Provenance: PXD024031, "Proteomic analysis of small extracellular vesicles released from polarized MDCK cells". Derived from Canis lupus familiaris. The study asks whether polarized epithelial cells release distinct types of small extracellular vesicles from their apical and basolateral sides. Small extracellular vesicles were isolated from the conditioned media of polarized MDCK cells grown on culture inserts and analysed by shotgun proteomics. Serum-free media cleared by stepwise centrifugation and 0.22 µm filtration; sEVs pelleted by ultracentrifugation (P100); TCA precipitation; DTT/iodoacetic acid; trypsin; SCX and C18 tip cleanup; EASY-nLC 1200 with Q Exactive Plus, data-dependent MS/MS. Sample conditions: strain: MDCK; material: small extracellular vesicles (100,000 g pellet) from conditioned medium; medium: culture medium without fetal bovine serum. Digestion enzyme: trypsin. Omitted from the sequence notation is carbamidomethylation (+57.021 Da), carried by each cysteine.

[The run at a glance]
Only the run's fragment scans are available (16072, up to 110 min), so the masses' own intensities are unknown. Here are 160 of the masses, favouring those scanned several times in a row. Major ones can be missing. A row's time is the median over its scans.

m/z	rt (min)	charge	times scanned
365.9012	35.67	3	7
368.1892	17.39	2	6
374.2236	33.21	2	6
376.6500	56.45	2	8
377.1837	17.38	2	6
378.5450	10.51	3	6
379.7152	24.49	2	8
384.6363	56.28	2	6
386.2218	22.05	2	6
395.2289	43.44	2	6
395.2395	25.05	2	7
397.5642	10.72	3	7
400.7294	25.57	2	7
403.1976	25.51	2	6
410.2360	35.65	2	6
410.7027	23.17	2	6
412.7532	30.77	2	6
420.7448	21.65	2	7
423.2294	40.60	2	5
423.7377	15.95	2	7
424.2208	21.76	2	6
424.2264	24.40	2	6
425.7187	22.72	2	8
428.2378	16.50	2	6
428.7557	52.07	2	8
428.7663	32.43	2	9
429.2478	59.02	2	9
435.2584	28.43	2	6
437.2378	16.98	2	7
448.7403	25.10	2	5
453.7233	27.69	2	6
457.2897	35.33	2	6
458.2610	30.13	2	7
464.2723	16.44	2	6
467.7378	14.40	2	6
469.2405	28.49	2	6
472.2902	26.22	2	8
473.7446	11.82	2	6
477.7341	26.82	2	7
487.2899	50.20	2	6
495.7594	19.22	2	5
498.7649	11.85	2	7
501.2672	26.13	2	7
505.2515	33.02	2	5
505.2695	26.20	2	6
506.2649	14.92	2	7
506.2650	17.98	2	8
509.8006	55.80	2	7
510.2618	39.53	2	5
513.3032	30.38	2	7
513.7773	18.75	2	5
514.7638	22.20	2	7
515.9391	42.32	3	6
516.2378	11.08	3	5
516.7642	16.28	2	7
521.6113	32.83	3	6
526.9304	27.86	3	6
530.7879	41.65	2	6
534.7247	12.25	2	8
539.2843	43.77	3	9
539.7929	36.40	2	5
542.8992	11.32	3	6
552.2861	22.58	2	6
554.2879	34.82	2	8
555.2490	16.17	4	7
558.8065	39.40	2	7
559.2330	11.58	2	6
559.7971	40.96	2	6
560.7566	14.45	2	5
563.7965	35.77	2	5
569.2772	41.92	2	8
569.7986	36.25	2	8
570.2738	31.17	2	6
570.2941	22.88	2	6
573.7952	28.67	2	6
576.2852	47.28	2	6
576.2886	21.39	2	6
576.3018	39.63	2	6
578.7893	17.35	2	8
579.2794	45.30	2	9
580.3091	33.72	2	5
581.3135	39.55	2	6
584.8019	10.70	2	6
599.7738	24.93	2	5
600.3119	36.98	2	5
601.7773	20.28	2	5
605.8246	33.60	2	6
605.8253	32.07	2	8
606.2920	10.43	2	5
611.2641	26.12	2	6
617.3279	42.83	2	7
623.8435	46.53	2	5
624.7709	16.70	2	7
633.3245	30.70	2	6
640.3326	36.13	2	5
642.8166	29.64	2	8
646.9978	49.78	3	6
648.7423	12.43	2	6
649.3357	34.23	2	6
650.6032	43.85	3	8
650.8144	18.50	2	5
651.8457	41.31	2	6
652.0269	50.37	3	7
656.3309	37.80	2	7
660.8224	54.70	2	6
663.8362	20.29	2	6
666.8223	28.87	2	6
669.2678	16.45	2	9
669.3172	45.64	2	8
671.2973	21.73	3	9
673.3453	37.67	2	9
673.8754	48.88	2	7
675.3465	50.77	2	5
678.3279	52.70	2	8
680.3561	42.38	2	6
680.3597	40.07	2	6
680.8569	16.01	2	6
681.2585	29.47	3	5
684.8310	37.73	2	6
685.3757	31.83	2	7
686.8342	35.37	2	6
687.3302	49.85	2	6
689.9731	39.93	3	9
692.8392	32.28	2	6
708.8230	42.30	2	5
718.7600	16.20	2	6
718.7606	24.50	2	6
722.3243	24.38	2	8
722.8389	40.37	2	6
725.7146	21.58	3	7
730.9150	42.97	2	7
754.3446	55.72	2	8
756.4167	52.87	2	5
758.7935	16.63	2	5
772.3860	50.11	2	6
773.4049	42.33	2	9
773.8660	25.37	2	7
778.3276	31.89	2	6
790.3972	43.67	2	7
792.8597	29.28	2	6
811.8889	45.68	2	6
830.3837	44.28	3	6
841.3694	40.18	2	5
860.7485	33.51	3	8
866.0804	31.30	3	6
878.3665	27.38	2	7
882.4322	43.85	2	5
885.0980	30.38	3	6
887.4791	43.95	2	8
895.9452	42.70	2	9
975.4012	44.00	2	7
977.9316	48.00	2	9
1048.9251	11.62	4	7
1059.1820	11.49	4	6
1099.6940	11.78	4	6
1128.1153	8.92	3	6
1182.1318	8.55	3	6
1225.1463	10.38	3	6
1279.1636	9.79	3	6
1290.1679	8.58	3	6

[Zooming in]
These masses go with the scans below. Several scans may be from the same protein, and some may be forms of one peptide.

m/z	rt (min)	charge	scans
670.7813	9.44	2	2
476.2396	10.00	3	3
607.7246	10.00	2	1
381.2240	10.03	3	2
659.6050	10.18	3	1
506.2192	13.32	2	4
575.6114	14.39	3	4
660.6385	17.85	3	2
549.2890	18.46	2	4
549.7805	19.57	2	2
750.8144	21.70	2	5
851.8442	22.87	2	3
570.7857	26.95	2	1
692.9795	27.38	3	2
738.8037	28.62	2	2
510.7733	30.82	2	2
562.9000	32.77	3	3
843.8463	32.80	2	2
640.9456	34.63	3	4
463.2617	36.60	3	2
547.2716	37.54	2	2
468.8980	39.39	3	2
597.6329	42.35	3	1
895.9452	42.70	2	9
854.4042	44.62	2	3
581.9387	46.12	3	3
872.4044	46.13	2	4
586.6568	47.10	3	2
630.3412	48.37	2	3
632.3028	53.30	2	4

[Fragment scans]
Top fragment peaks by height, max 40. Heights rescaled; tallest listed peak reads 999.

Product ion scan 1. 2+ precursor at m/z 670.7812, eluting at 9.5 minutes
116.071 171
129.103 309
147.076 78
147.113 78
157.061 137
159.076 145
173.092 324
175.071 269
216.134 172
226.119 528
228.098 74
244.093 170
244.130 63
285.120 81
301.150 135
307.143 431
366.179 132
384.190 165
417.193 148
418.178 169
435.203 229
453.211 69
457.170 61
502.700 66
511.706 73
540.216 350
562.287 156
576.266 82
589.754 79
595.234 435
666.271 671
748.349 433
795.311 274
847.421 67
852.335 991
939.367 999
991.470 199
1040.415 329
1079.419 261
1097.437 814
Fragment ions: 129.103: y1-H2O | 147.113: y1 | 159.076: internal GT | 216.134: a3 | 226.119: b3-H2O | 244.130: b3 | 301.150: b4 | 307.143: y2 | 384.190: b5-H2O | 417.193: y3-H2O | 418.178: y3-NH3 | 435.203: y3 | 511.706: y9-H2O^2 | 540.216: y10-H2O^2 | 589.754: y11-H2O^2 | 595.234: y4 | 666.271: y5 | 795.311: y6 | 852.335: y7 | 939.367: y8 | 1040.415: y9 | 1079.419: y10-H2O | 1097.437: y10
Candidates, best first:
1) GSVGTSGEACQCK, almost certain
Protein: Basement membrane-specific heparan sulfate proteoglycan core protein (HSPG2, A0A8C0M575)

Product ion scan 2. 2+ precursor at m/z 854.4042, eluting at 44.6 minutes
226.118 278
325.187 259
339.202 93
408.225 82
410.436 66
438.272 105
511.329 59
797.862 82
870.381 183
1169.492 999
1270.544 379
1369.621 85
Fragment ions: 226.118: internal PQ | 325.187: internal PQV | 339.202: b3 | 438.272: b4 | 797.862: y14^2 | 870.381: y7 | 1169.492: y10 | 1270.544: y11 | 1369.621: y12
Candidates, best first:
1) LPQVTPSDSGEYVCR, highly likely
Protein: Basement membrane-specific heparan sulfate proteoglycan core protein (HSPG2, A0A8C0M575)

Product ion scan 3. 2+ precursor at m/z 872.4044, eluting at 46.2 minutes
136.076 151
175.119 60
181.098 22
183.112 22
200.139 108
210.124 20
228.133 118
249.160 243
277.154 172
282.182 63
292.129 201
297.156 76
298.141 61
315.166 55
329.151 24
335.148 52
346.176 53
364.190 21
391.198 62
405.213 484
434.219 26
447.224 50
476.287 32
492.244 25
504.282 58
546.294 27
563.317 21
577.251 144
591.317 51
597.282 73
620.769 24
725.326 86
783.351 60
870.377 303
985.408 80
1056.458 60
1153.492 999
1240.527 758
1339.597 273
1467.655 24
Fragment ions: 136.076: Y immonium | 175.119: y1 | 200.139: internal QV-CO | 228.133: internal QV | 249.160: a2 | 277.154: b2 | 292.129: internal YQ | 297.156: internal QVS-H2O | 315.166: internal QVS | 335.148: y2 | 391.198: internal YQV | 405.213: b3 | 434.219: y3 | 476.287: a4 | 504.282: b4 | 563.317: a5 | 577.251: y10^2 | 591.317: b5 | 597.282: y4 | 620.769: y11^2 | 725.326: y13-H2O^2 | 783.351: y6 | 870.377: y7 | 985.408: y8 | 1056.458: y9 | 1153.492: y10 | 1240.527: y11 | 1339.597: y12 | 1467.655: y13
Candidates, best first:
1) LYQVSPADSGEYVCR, almost certain
Protein: Basement membrane-specific heparan sulfate proteoglycan core protein (HSPG2, A0A8C0M575)

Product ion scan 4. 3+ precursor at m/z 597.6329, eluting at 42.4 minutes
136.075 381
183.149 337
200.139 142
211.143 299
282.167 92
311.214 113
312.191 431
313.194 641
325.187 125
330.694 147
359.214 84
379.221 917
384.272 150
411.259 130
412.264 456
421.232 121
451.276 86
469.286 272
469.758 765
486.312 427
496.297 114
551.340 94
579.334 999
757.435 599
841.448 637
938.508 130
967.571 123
Fragment ions: 136.075: Y immonium | 421.232: y8^2 | 469.758: y9^2 | 496.297: y4-NH3 | 841.448: y8 | 938.508: y9
Candidates, best first:
1) TQGANFAYPPGSSQPIR, about even
Protein: Basement membrane-specific heparan sulfate proteoglycan core protein (HSPG2, A0A8C0M575), if the peptide is right

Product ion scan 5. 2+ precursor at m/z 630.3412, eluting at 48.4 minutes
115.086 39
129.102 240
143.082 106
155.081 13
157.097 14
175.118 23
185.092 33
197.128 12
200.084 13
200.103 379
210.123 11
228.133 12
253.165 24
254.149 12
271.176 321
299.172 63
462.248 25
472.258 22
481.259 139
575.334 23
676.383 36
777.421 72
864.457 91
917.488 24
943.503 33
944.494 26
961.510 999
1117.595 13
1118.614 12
Fragment ions: 115.086: a2 | 129.102: internal GV-CO | 143.082: b2 | 157.097: internal GV | 175.118: y1 | 185.092: internal PS | 197.128: internal VP | 200.103: b3 | 228.133: internal AGV | 254.149: internal GVP | 271.176: a4 | 299.172: b4 | 462.248: y3 | 472.258: y8-H2O^2 | 481.259: y8^2 | 575.334: y4 | 676.383: y5 | 777.421: y6 | 864.457: y7 | 943.503: y8-H2O | 944.494: y8-NH3 | 961.510: y8 | 1117.595: y10
Candidates, best first:
1) AAGVPSTTITWR, almost certain
Protein: Basement membrane-specific heparan sulfate proteoglycan core protein (HSPG2, A0A8C0M575)

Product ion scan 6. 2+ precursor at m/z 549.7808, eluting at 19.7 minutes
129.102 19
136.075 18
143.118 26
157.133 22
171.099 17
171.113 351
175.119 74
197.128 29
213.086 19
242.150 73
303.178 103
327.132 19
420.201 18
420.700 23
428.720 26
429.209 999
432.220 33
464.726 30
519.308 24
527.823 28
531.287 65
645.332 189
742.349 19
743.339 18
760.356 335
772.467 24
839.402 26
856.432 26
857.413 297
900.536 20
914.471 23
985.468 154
Fragment ions: 143.118: a2 | 171.113: b2 | 175.119: y1 | 213.086: internal PN[Deamidated] | 242.150: b3 | 303.178: y2 | 327.132: internal PN[Deamidated]N | 420.201: y7-H2O^2 | 420.700: y7-NH3^2 | 429.209: y7^2 | 432.220: y3 | 464.726: y8^2 | 531.287: y4 | 645.332: y5 | 742.349: y6-H2O | 743.339: y6-NH3 | 760.356: y6 | 839.402: y7-H2O | 857.413: y7 | 985.468: y9
Candidates, best first:
1) IGAPN[Deamidated]NVEQR, almost certain
Protein: Basement membrane-specific heparan sulfate proteoglycan core protein (HSPG2, A0A8C0M575)

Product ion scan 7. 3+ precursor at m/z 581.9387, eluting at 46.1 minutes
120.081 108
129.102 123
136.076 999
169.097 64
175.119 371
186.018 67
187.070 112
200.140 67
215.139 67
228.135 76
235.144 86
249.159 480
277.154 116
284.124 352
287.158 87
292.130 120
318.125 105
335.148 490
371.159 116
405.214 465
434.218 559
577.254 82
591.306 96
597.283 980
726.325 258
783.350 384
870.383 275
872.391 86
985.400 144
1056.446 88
Same neutral mass as scan 3, in a different charge state and at about the same time. Recurring here: that scan's y2, y3, y4, y6, y7, y8, y9 and y10^2.
Fragment ions: 136.076: Y immonium | 169.097: internal PA | 175.119: y1 | 187.070: internal AD | 200.140: internal QV-CO | 228.135: internal QV | 249.159: a2 | 277.154: b2 | 284.124: internal PAD | 292.130: internal YQ | 318.125: y2-NH3 | 335.148: y2 | 371.159: internal SPAD | 405.214: b3 | 434.218: y3 | 577.254: y10^2 | 591.306: b5 | 597.283: y4 | 726.325: y5 | 783.350: y6 | 870.383: y7 | 985.400: y8 | 1056.446: y9
Candidates, best first:
1) LYQVSPADSGEYVCR, almost certain
Protein: Basement membrane-specific heparan sulfate proteoglycan core protein (HSPG2, A0A8C0M575)

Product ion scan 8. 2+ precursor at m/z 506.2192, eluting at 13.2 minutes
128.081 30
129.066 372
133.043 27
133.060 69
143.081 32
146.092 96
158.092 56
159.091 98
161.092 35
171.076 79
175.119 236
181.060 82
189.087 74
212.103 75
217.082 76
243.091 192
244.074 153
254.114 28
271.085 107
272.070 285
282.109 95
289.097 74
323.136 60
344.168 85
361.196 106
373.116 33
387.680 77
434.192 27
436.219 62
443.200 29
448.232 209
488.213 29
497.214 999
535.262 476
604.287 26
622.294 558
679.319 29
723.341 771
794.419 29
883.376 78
Fragment ions: 133.043: C(cam) immonium | 158.092: y1-NH3 | 159.091: W immonium | 161.092: internal TS-CO | 171.076: internal TS-H2O | 175.119: y1 | 189.087: internal TS | 271.085: b2-H2O | 272.070: b2-NH3 | 289.097: b2 | 344.168: y2-NH3 | 361.196: y2 | 373.116: b3-NH3 | 448.232: y3 | 497.214: precursor-H2O^2 | 535.262: y4 | 604.287: y5-H2O | 622.294: y5 | 723.341: y6 | 883.376: y7
Candidates, best first:
1) QCTSSSWR, almost certain
Protein: Basement membrane-specific heparan sulfate proteoglycan core protein (HSPG2, A0A8C0M575)

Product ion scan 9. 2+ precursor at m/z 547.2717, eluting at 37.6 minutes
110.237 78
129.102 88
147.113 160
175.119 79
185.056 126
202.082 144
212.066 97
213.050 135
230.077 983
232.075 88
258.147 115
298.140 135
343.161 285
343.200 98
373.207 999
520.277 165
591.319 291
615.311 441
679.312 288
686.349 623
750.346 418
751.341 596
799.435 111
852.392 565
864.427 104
Fragment ions: 129.102: y1-H2O | 147.113: y1 | 232.075: internal CA | 258.147: y2-H2O | 343.200: b4 | 373.207: y3 | 520.277: y4 | 591.319: y5 | 751.341: y6 | 852.392: y7
Candidates, best first:
1) AGLTCAFPEK, almost certain
Protein: Trophoblast glycoprotein (TPBG, A0A8I3N4I3)

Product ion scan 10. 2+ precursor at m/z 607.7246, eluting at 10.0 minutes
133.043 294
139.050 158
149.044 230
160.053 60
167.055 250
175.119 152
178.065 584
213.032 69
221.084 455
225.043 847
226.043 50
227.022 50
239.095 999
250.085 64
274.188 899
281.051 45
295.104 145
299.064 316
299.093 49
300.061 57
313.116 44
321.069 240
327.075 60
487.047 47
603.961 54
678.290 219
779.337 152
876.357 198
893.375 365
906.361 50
Fragment ions: none
Candidates, best first: unknown

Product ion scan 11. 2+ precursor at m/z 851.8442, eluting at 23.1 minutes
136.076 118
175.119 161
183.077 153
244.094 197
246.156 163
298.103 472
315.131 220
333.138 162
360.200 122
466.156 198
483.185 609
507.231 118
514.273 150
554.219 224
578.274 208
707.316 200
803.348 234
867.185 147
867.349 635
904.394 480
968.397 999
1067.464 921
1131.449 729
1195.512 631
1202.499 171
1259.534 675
Fragment ions: 136.076: Y immonium | 175.119: y1 | 183.077: b2-H2O | 244.094: internal DQ | 246.156: y2 | 298.103: b3-H2O | 315.131: internal ADQ | 360.200: y3 | 483.185: b5-H2O | 507.231: y4 | 514.273: y5-CH4SO | 554.219: b6-H2O | 578.274: y5 | 707.316: y6 | 803.348: y7-CH4SO | 867.349: y7 | 904.394: y8-CH4SO | 968.397: y8 | 1067.464: y9-CH4SO | 1131.449: y9 | 1195.512: y11-CH4SO | 1202.499: y10
Candidates, best first:
1) EADQGAYTCEAM[Oxidation]NAR, almost certain
Protein: Basement membrane-specific heparan sulfate proteoglycan core protein (HSPG2, A0A8C0M575)

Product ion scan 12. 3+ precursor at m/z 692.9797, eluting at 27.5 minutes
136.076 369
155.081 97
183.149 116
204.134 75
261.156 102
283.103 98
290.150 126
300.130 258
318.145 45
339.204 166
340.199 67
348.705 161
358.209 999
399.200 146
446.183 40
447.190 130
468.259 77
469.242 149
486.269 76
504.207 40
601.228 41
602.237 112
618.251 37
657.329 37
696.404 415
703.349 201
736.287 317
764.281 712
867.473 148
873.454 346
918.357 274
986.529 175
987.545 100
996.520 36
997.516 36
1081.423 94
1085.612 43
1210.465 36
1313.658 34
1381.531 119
Fragment ions: 136.076: Y immonium | 155.081: internal PG | 204.134: y2 | 261.156: y3 | 318.145: internal PGY | 339.204: internal PIQ | 340.199: y4-H2O | 348.705: y7^2 | 358.209: y4 | 446.183: b3 | 447.190: internal PGYE | 469.242: y5-NH3 | 486.269: y5 | 504.207: internal PGYEG | 618.251: internal PGYEGN | 657.329: y13^2 | 696.404: y7 | 736.287: a6 | 764.281: b6 | 867.473: y9 | 918.357: b8 | 996.520: y10 | 997.516: y10 iso1 | 1081.423: b9 | 1210.465: b10 | 1313.658: y13 | 1381.531: b12
Candidates, best first:
1) RCESCAPGYEGNPIQPGGK, almost certain
Protein: Basement membrane-specific heparan sulfate proteoglycan core protein (HSPG2, A0A8C0M575)
Probably mixed in: NGQVIGIGAGQQSR (2+, m/z 692.87): 300.130: b3 | 399.200: b4 | 703.349: y7 | 873.454: y9 | 1085.612: y11

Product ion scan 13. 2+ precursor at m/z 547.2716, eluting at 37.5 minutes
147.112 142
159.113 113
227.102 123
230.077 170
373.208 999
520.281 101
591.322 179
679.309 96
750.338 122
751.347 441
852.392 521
The same precursor as scan 9 and at about the same time. Shared peaks include that scan's y1, y3, y4, y5, y6 and y7.
Fragment ions: 147.112: y1 | 227.102: internal PE | 373.208: y3 | 520.281: y4 | 591.322: y5 | 751.347: y6 | 852.392: y7
Candidates, best first:
1) AGLTCAFPEK, almost certain
Protein: Trophoblast glycoprotein (TPBG, A0A8I3N4I3)

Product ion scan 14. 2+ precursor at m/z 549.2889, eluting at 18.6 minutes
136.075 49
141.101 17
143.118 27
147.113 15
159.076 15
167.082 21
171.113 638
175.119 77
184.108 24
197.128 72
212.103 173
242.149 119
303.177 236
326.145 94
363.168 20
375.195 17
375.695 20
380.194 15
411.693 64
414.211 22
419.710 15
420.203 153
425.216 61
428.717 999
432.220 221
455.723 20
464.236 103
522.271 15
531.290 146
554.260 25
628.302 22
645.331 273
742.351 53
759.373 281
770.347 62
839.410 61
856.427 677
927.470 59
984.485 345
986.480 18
Compared with scan 6, this peptide measures about 0.98 Da lighter. Shared peaks include that scan's b2, b3, y1, y2, y3, y4 and y5. Shifted by that mass, divided by the ion's charge: that scan's y6 to 759.373, y7 to 856.427, y7^2 to 428.717, y8^2 to 464.236, y9 to 984.485.
Fragment ions: 143.118: a2 | 171.113: b2 | 175.119: y1 | 184.108: internal PN-CO | 212.103: internal PN | 242.149: b3 | 303.177: y2 | 326.145: internal PNN | 380.194: y6^2 | 414.211: y3-H2O | 419.710: y7-H2O^2 | 420.203: y7-NH3^2 | 425.216: internal PNNV | 428.717: y7^2 | 432.220: y3 | 455.723: y8-NH3^2 | 464.236: y8^2 | 531.290: y4 | 554.260: internal PNNVE | 628.302: y5-NH3 | 645.331: y5 | 742.351: y6-NH3 | 759.373: y6 | 856.427: y7 | 927.470: y8 | 984.485: y9
Candidates, best first:
1) IGAPNNVEQR, almost certain
Protein: Basement membrane-specific heparan sulfate proteoglycan core protein (HSPG2, A0A8C0M575)

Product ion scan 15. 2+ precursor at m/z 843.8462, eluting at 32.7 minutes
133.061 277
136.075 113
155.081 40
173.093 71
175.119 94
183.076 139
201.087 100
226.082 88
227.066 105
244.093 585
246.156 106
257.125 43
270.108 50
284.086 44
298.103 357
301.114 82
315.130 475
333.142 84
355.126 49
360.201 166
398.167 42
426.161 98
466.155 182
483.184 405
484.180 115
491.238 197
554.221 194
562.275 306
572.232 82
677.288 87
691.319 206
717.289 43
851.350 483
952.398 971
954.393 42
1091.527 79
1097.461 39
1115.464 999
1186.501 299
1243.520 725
Compared with scan 11, the neutral mass is about 16.00 Da lighter. Recurring here: that scan's y1, y2 and y3. Shifted by that mass: scan 11's y4 to 491.238, y5 to 562.275, y6 to 691.319, y7 to 851.350, y8 to 952.398.
Fragment ions: 136.075: Y immonium | 173.093: a2 | 175.119: y1 | 183.076: b2-H2O | 201.087: b2 | 244.093: internal DQ | 246.156: y2 | 257.125: internal QGA | 298.103: b3-H2O | 301.114: internal DQG | 315.130: internal ADQ | 360.201: y3 | 426.161: b4-H2O | 483.184: b5-H2O | 491.238: y4 | 554.221: b6-H2O | 562.275: y5 | 572.232: b6 | 677.288: y12-H2O^2 | 691.319: y6 | 717.289: b7-H2O | 851.350: y7 | 952.398: y8 | 1097.461: y9-H2O | 1115.464: y9 | 1186.501: y10 | 1243.520: y11
Candidates, best first:
1) EADQGAYTCEAMNAR, almost certain
Protein: Basement membrane-specific heparan sulfate proteoglycan core protein (HSPG2, A0A8C0M575)

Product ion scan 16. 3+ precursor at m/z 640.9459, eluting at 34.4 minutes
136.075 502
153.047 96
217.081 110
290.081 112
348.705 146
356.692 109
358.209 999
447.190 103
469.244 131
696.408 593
Relative to scan 12, the neutral mass is about 156.10 Da lighter. The peaks in common include that scan's y4, y7 and y7^2. Shifted by that mass: scan 12's b3 to 290.081 (b2 here).
Fragment ions: 136.075: Y immonium | 217.081: internal ES | 290.081: b2 | 348.705: y7^2 | 358.209: y4 | 447.190: internal PGYE | 469.244: y5-NH3 | 696.408: y7
Candidates, best first:
1) CESCAPGYEGNPIQPGGK, about even
Protein: Basement membrane-specific heparan sulfate proteoglycan core protein (HSPG2, A0A8C0M575), if the peptide is right

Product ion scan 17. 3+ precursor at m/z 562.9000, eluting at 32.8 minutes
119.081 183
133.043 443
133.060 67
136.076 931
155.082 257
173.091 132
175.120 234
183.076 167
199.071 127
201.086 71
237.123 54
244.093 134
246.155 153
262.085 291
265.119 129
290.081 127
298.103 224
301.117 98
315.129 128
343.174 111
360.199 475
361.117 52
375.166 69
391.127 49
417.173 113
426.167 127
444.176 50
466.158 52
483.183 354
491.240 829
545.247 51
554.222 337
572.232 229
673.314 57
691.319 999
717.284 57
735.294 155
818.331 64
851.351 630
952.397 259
The same neutral mass as scan 15, at another charge and at about the same time. The peaks in common include scan 15's b6, y1, y2, y3, y4, y6, y7 and y8.
Fragment ions: 133.043: C(cam) immonium | 136.076: Y immonium | 173.091: a2 | 175.120: y1 | 183.076: b2-H2O | 201.086: b2 | 237.123: internal YT-CO | 244.093: internal DQ | 246.155: y2 | 262.085: internal TC | 265.119: internal YT | 290.081: internal CE | 298.103: b3-H2O | 301.117: internal DQG | 315.129: internal ADQ | 343.174: y3-NH3 | 360.199: y3 | 361.117: internal CEA | 391.127: internal TCE | 417.173: y7-H2O^2 | 426.167: b4-H2O | 444.176: b4 | 483.183: b5-H2O | 491.240: y4 | 545.247: y5-NH3 | 554.222: b6-H2O | 572.232: b6 | 673.314: y6-H2O | 691.319: y6 | 717.284: b7-H2O | 735.294: b7 | 818.331: b8-H2O | 851.351: y7 | 952.397: y8
Candidates, best first:
1) EADQGAYTCEAMNAR, almost certain
Protein: Basement membrane-specific heparan sulfate proteoglycan core protein (HSPG2, A0A8C0M575)

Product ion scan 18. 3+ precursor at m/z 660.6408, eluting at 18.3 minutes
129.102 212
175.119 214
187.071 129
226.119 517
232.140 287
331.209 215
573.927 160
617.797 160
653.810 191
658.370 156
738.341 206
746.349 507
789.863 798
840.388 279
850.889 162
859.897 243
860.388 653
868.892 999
Fragment ions: 175.119: y1 | 187.071: internal GE | 226.119: b3-H2O | 232.140: y2 | 331.209: y3 | 617.797: y10^2 | 658.370: y6 | 746.349: y13^2 | 789.863: y14^2 | 840.388: y15^2 | 859.897: y16-H2O^2 | 860.388: y16-NH3^2 | 868.892: y16^2
Candidates, best first:
1) GSVGTSGEACQCKNNVVGR, almost certain
Protein: Basement membrane-specific heparan sulfate proteoglycan core protein (HSPG2, A0A8C0M575)

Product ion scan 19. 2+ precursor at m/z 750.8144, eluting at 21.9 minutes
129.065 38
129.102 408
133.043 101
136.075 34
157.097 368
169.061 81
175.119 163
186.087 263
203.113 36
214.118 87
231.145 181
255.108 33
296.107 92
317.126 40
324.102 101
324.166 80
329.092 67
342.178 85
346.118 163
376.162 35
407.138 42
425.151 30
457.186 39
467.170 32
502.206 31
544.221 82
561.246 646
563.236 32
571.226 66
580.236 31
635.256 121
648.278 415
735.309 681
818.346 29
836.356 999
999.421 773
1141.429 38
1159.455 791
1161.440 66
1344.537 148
Fragment ions: 129.102: a2 | 133.043: C(cam) immonium | 136.075: Y immonium | 157.097: b2 | 175.119: y1 | 186.087: internal GQ | 214.118: b3 | 296.107: internal CY-CO | 324.102: internal CY | 324.166: b4-H2O | 342.178: b4 | 346.118: internal GQC | 407.138: internal CYT-H2O | 425.151: internal CYT | 502.206: b5 | 544.221: y4-NH3 | 561.246: y4 | 571.226: y9-H2O^2 | 635.256: y10-H2O^2 | 648.278: y5 | 735.309: y6 | 818.346: y7-H2O | 836.356: y7 | 999.421: y8 | 1159.455: y9 | 1344.537: y11
Candidates, best first:
1) GVGQCYTSSPCER, almost certain
Protein: Basement membrane-specific heparan sulfate proteoglycan core protein (HSPG2, A0A8C0M575)

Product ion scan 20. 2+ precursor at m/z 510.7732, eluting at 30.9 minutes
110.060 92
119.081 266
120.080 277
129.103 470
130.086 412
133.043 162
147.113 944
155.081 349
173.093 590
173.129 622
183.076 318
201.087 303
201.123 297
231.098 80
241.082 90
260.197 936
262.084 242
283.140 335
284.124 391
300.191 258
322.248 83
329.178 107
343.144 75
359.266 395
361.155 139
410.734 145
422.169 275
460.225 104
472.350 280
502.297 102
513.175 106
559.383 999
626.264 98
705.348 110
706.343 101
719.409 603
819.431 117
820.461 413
Fragment ions: 129.103: y1-H2O | 130.086: y1-NH3 | 133.043: C(cam) immonium | 147.113: y1 | 173.093: a2 | 173.129: internal SL-CO | 183.076: b2-H2O | 201.087: b2 | 201.123: internal SL | 260.197: y2 | 262.084: internal TC | 284.124: b3-H2O | 300.191: internal SLV | 343.144: internal CSL-H2O | 359.266: y3 | 361.155: internal CSL | 410.734: y7^2 | 460.225: internal CSLV | 472.350: y4 | 559.383: y5 | 719.409: y6 | 820.461: y7
Candidates, best first:
1) EATCSLVLK, almost certain
Protein: Follistatin-related protein 3 (FSTL3, A0A8P0NLM7)

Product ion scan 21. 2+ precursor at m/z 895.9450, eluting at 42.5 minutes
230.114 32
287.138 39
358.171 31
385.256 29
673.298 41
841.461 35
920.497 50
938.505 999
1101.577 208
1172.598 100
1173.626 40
Fragment ions: 230.114: b2 | 287.138: b3 | 358.171: b4 | 385.256: y3 | 673.298: b7-NH3 | 841.461: y8 | 920.497: y9-H2O | 938.505: y9 | 1101.577: y10 | 1172.598: y11
Candidates, best first:
1) TQGANFAYPPGSSQPIR, almost certain
Protein: Basement membrane-specific heparan sulfate proteoglycan core protein (HSPG2, A0A8C0M575)

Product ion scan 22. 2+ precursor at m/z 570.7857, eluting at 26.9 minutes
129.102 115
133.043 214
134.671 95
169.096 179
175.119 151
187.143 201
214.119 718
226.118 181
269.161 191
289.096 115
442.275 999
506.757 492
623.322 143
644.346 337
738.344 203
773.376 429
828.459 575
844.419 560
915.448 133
Fragment ions: 169.096: internal PA | 175.119: y1 | 226.118: b3 | 442.275: y4 | 506.757: y10^2 | 644.346: y6 | 773.376: y7 | 844.419: y8 | 915.448: y9
Candidates, best first:
1) AGPAAESDPLGR, almost certain
Protein: E3 ubiquitin-protein ligase RNF114 (RNF114, A0A8C0PL13)

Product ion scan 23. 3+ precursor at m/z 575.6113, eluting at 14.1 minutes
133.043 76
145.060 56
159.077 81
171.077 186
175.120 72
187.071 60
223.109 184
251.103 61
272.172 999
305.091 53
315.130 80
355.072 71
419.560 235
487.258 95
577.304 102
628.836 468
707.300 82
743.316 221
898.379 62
Fragment ions: none
Candidates, best first: no peptide assigned

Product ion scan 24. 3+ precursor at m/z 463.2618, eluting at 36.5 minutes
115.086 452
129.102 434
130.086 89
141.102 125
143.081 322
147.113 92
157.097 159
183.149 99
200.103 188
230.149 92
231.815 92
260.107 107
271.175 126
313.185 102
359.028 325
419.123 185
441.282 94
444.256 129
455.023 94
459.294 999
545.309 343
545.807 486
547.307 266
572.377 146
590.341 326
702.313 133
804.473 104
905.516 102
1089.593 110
Relative to scan 5, the neutral mass is about 128.10 Da heavier. The peaks in common include scan 5's b2 and b3. Moved by the same mass, divided by the ion's charge: that scan's y3 to 590.341 (y4 here), y5 to 804.473 (y6 here), y6 to 905.516 (y7 here), y8 to 1089.593 (y9 here), y8^2 to 545.309 (y9^2 here).
Fragment ions: 115.086: a2 | 129.102: y1-H2O | 130.086: y1-NH3 | 143.081: b2 | 147.113: y1 | 200.103: b3 | 444.256: y7-H2O^2 | 545.309: y9^2 | 590.341: y4 | 804.473: y6 | 905.516: y7 | 1089.593: y9
Candidates, best first:
1) AAGVPSTTITWRK, almost certain
Protein: Basement membrane-specific heparan sulfate proteoglycan core protein (HSPG2, A0A8C0M575)

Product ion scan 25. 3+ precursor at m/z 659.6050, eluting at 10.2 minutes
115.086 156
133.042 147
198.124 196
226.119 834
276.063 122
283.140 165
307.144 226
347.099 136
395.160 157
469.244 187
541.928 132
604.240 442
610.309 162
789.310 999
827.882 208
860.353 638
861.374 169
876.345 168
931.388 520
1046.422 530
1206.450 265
Fragment ions: 133.042: C(cam) immonium | 198.124: a2 | 226.119: b2 | 276.063: internal CD | 283.140: b3 | 307.144: y2 | 395.160: y6^2 | 469.244: b5 | 604.240: y4 | 789.310: y6 | 860.353: y7 | 876.345: y16^2 | 931.388: b9 | 1046.422: b10 | 1206.450: y10
Candidates, best first:
1) PQGSVSSQCDAAGQCHCK, almost certain
Protein: Basement membrane-specific heparan sulfate proteoglycan core protein (HSPG2, A0A8C0M575)

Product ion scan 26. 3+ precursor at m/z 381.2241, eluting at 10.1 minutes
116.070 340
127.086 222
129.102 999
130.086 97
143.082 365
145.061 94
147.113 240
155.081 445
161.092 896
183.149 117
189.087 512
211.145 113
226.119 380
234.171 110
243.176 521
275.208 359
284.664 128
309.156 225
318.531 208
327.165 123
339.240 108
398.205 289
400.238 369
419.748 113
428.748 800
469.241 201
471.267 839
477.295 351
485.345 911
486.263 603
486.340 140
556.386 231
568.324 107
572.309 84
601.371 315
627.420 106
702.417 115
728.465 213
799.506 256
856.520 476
Fragment ions: 129.102: y1-H2O | 130.086: y1-NH3 | 147.113: y1 | 161.092: a2 | 189.087: b2 | 226.119: internal PGA | 243.176: y4^2 | 275.208: y2 | 318.531: y10^3 | 327.165: internal PGAT | 339.240: internal PIK | 398.205: internal PGATA | 469.241: internal PGATAA | 477.295: y10^2 | 485.345: y4 | 556.386: y5 | 627.420: y6 | 728.465: y7 | 799.506: y8 | 856.520: y9
Candidates, best first:
1) TSPGATAAPIKK, almost certain
Protein: Macrophage-capping protein (A0A8C0RYB0)

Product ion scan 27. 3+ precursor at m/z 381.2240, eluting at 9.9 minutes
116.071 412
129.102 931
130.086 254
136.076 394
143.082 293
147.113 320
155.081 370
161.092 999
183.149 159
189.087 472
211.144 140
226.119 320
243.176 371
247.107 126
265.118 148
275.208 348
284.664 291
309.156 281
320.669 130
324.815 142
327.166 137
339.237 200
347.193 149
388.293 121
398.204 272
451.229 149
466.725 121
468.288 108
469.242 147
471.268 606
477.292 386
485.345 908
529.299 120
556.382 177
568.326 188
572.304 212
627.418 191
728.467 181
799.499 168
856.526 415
Same precursor as scan 26 and at about the same time. Recurring here: scan 26's y4, y4^2, y5, y6, y7, y8, y9 and y10^2.
Fragment ions: 129.102: y1-H2O | 130.086: y1-NH3 | 143.082: internal AA | 147.113: y1 | 155.081: internal PG | 161.092: a2 | 183.149: internal PI-CO | 189.087: b2 | 211.144: internal PI | 226.119: internal PGA | 243.176: y4^2 | 275.208: y2 | 327.166: internal PGAT | 339.237: internal PIK | 388.293: y3 | 398.204: internal PGATA | 468.288: y10-H2O^2 | 469.242: internal PGATAA | 477.292: y10^2 | 485.345: y4 | 556.382: y5 | 627.418: y6 | 728.467: y7 | 799.499: y8 | 856.526: y9
Candidates, best first:
1) TSPGATAAPIKK, almost certain
Protein: Macrophage-capping protein (A0A8C0RYB0)

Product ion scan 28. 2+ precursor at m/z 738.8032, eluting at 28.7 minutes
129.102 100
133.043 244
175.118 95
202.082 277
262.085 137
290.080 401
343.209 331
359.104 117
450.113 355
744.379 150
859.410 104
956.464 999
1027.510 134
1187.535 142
Fragment ions: 133.043: a1 | 175.118: y1 | 262.085: a2 | 290.080: b2 | 343.209: y3 | 450.113: b3 | 744.379: y7 | 859.410: y8 | 956.464: y9 | 1027.510: y10 | 1187.535: y11
Candidates, best first:
1) CECAPDCAGLPAR, almost certain
Protein: Follistatin-related protein 3 (FSTL3, A0A8P0NLM7)

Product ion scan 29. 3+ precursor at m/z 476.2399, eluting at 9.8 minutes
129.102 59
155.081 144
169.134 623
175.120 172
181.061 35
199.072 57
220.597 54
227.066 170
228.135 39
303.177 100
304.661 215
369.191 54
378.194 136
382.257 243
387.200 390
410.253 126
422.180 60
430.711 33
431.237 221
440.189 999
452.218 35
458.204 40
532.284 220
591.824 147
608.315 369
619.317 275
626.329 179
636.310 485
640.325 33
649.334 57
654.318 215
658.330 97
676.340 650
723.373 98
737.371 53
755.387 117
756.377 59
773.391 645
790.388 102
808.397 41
Fragment ions: 155.081: internal PG | 175.120: y1 | 220.597: b4-H2O^2 | 227.066: b2-H2O | 303.177: y2 | 378.194: y7-H2O^2 | 387.200: y7^2 | 410.253: internal GRPV | 431.237: y3 | 440.189: b4-H2O | 458.204: b4 | 532.284: y4 | 591.824: y11^2 | 619.317: y5 | 626.329: a6 | 636.310: b6-H2O | 640.325: y12-H2O^2 | 649.334: y12^2 | 654.318: b6 | 658.330: y6-H2O | 676.340: y6 | 755.387: y7-H2O | 773.391: y7 | 790.388: b8-H2O | 808.397: b8
Candidates, best first:
1) EDGRPVPGSTQQR, almost certain
Protein: Basement membrane-specific heparan sulfate proteoglycan core protein (HSPG2, A0A8C0M575)

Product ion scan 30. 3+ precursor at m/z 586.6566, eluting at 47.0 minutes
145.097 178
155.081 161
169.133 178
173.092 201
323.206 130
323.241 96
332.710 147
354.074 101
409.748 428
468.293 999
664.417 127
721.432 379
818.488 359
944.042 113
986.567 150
Fragment ions: 145.097: a2 | 155.081: b2-H2O | 173.092: b2 | 332.710: y6^2 | 409.748: y8^2 | 468.293: y4 | 664.417: y6 | 721.432: y7 | 818.488: y8 | 986.567: y10
Candidates, best first:
1) ATSSPAGSIPAPGPVPPVR, highly likely
Protein: Basement membrane-specific heparan sulfate proteoglycan core protein (HSPG2, A0A8C0M575)

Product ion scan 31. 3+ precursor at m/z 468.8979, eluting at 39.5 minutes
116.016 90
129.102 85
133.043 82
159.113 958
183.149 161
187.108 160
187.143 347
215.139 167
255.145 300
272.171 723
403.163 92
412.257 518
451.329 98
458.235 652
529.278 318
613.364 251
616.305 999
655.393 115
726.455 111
Fragment ions: 133.043: C(cam) immonium | 159.113: a2 | 187.108: b2 | 187.143: internal TL-CO | 215.139: internal TL | 255.145: y2-NH3 | 272.171: y2 | 403.163: internal LEC | 458.235: y4 | 529.278: y5 | 616.305: y6
Candidates, best first:
1) SVTLECVSAGEPR, highly likely
Protein: Basement membrane-specific heparan sulfate proteoglycan core protein (HSPG2, A0A8C0M575)

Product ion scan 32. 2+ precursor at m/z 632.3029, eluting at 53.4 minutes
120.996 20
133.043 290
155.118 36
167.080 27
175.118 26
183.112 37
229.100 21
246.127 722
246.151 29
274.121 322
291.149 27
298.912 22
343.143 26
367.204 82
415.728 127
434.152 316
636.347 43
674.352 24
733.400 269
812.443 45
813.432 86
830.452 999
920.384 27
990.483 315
Fragment ions: 133.043: a1 | 175.118: y1 | 246.127: a2 | 274.121: b2 | 367.204: y7^2 | 415.728: y8^2 | 434.152: b3 | 636.347: y6 | 733.400: y7 | 812.443: y8-H2O | 813.432: y8-NH3 | 830.452: y8 | 990.483: y9
Candidates, best first:
1) CLCPPGFSGLR, almost certain
Protein: Basement membrane-specific heparan sulfate proteoglycan core protein (HSPG2, A0A8C0M575)

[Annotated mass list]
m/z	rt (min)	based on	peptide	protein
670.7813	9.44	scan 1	GSVGTSGEACQCK	HSPG2
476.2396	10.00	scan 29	EDGRPVPGSTQQR	HSPG2
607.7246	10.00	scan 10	unlabelled	-
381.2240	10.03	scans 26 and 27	TSPGATAAPIKK	Macrophage-capping protein (A0A8C0RYB0)
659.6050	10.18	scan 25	PQGSVSSQCDAAGQCHCK	HSPG2
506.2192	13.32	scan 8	QCTSSSWR	HSPG2
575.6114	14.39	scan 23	unlabelled	-
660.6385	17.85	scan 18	GSVGTSGEACQCKNNVVGR	HSPG2
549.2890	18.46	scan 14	IGAPNNVEQR	HSPG2
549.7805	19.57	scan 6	IGAPN[Deamidated]NVEQR	HSPG2
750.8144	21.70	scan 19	GVGQCYTSSPCER	HSPG2
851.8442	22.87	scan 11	EADQGAYTCEAM[Oxidation]NAR	HSPG2
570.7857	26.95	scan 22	AGPAAESDPLGR	RNF114
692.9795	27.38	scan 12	RCESCAPGYEGNPIQPGGK	HSPG2
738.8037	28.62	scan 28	CECAPDCAGLPAR	FSTL3
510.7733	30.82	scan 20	EATCSLVLK	FSTL3
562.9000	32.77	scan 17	EADQGAYTCEAMNAR	HSPG2
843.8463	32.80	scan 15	EADQGAYTCEAMNAR	HSPG2
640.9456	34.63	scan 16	CESCAPGYEGNPIQPGGK (uncertain)	HSPG2, if the peptide is right
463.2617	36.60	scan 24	AAGVPSTTITWRK	HSPG2
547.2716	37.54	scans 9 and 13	AGLTCAFPEK	TPBG
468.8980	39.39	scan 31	SVTLECVSAGEPR	HSPG2
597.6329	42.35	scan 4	TQGANFAYPPGSSQPIR (uncertain)	HSPG2, if the peptide is right
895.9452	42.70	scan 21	TQGANFAYPPGSSQPIR	HSPG2
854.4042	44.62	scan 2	LPQVTPSDSGEYVCR	HSPG2
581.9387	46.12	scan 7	LYQVSPADSGEYVCR	HSPG2
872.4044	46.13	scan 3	LYQVSPADSGEYVCR	HSPG2
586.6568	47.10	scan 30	ATSSPAGSIPAPGPVPPVR	HSPG2
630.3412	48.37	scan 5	AAGVPSTTITWR	HSPG2
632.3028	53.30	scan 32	CLCPPGFSGLR	HSPG2

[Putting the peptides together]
- Scans 1, 2, 3, 5, 6, 7, 8, 11, 12, 14, 15, 17, 18, 19, 21, 24, 25, 29, 30, 31 and 32: 17 peptides of Basement membrane-specific heparan sulfate proteoglycan core protein (HSPG2, A0A8C0M575). These scans cover residues 393-407, 772-790, 805-823, 854-861, 1201-1218, 1635-1647, 1901-1913, 2165-2183, 2263-2279, 2425-2439, 2715-2729, 3064-3076, 3084-3093, 4038-4050 and 4104-4114 of its 4392 residues. Scans 4 and 16 may belong here too.
- Scans 20 and 28: 2 peptides of Follistatin-related protein 3 (FSTL3, A0A8P0NLM7). These scans cover residues 23-31 and 97-109 of its 276 residues.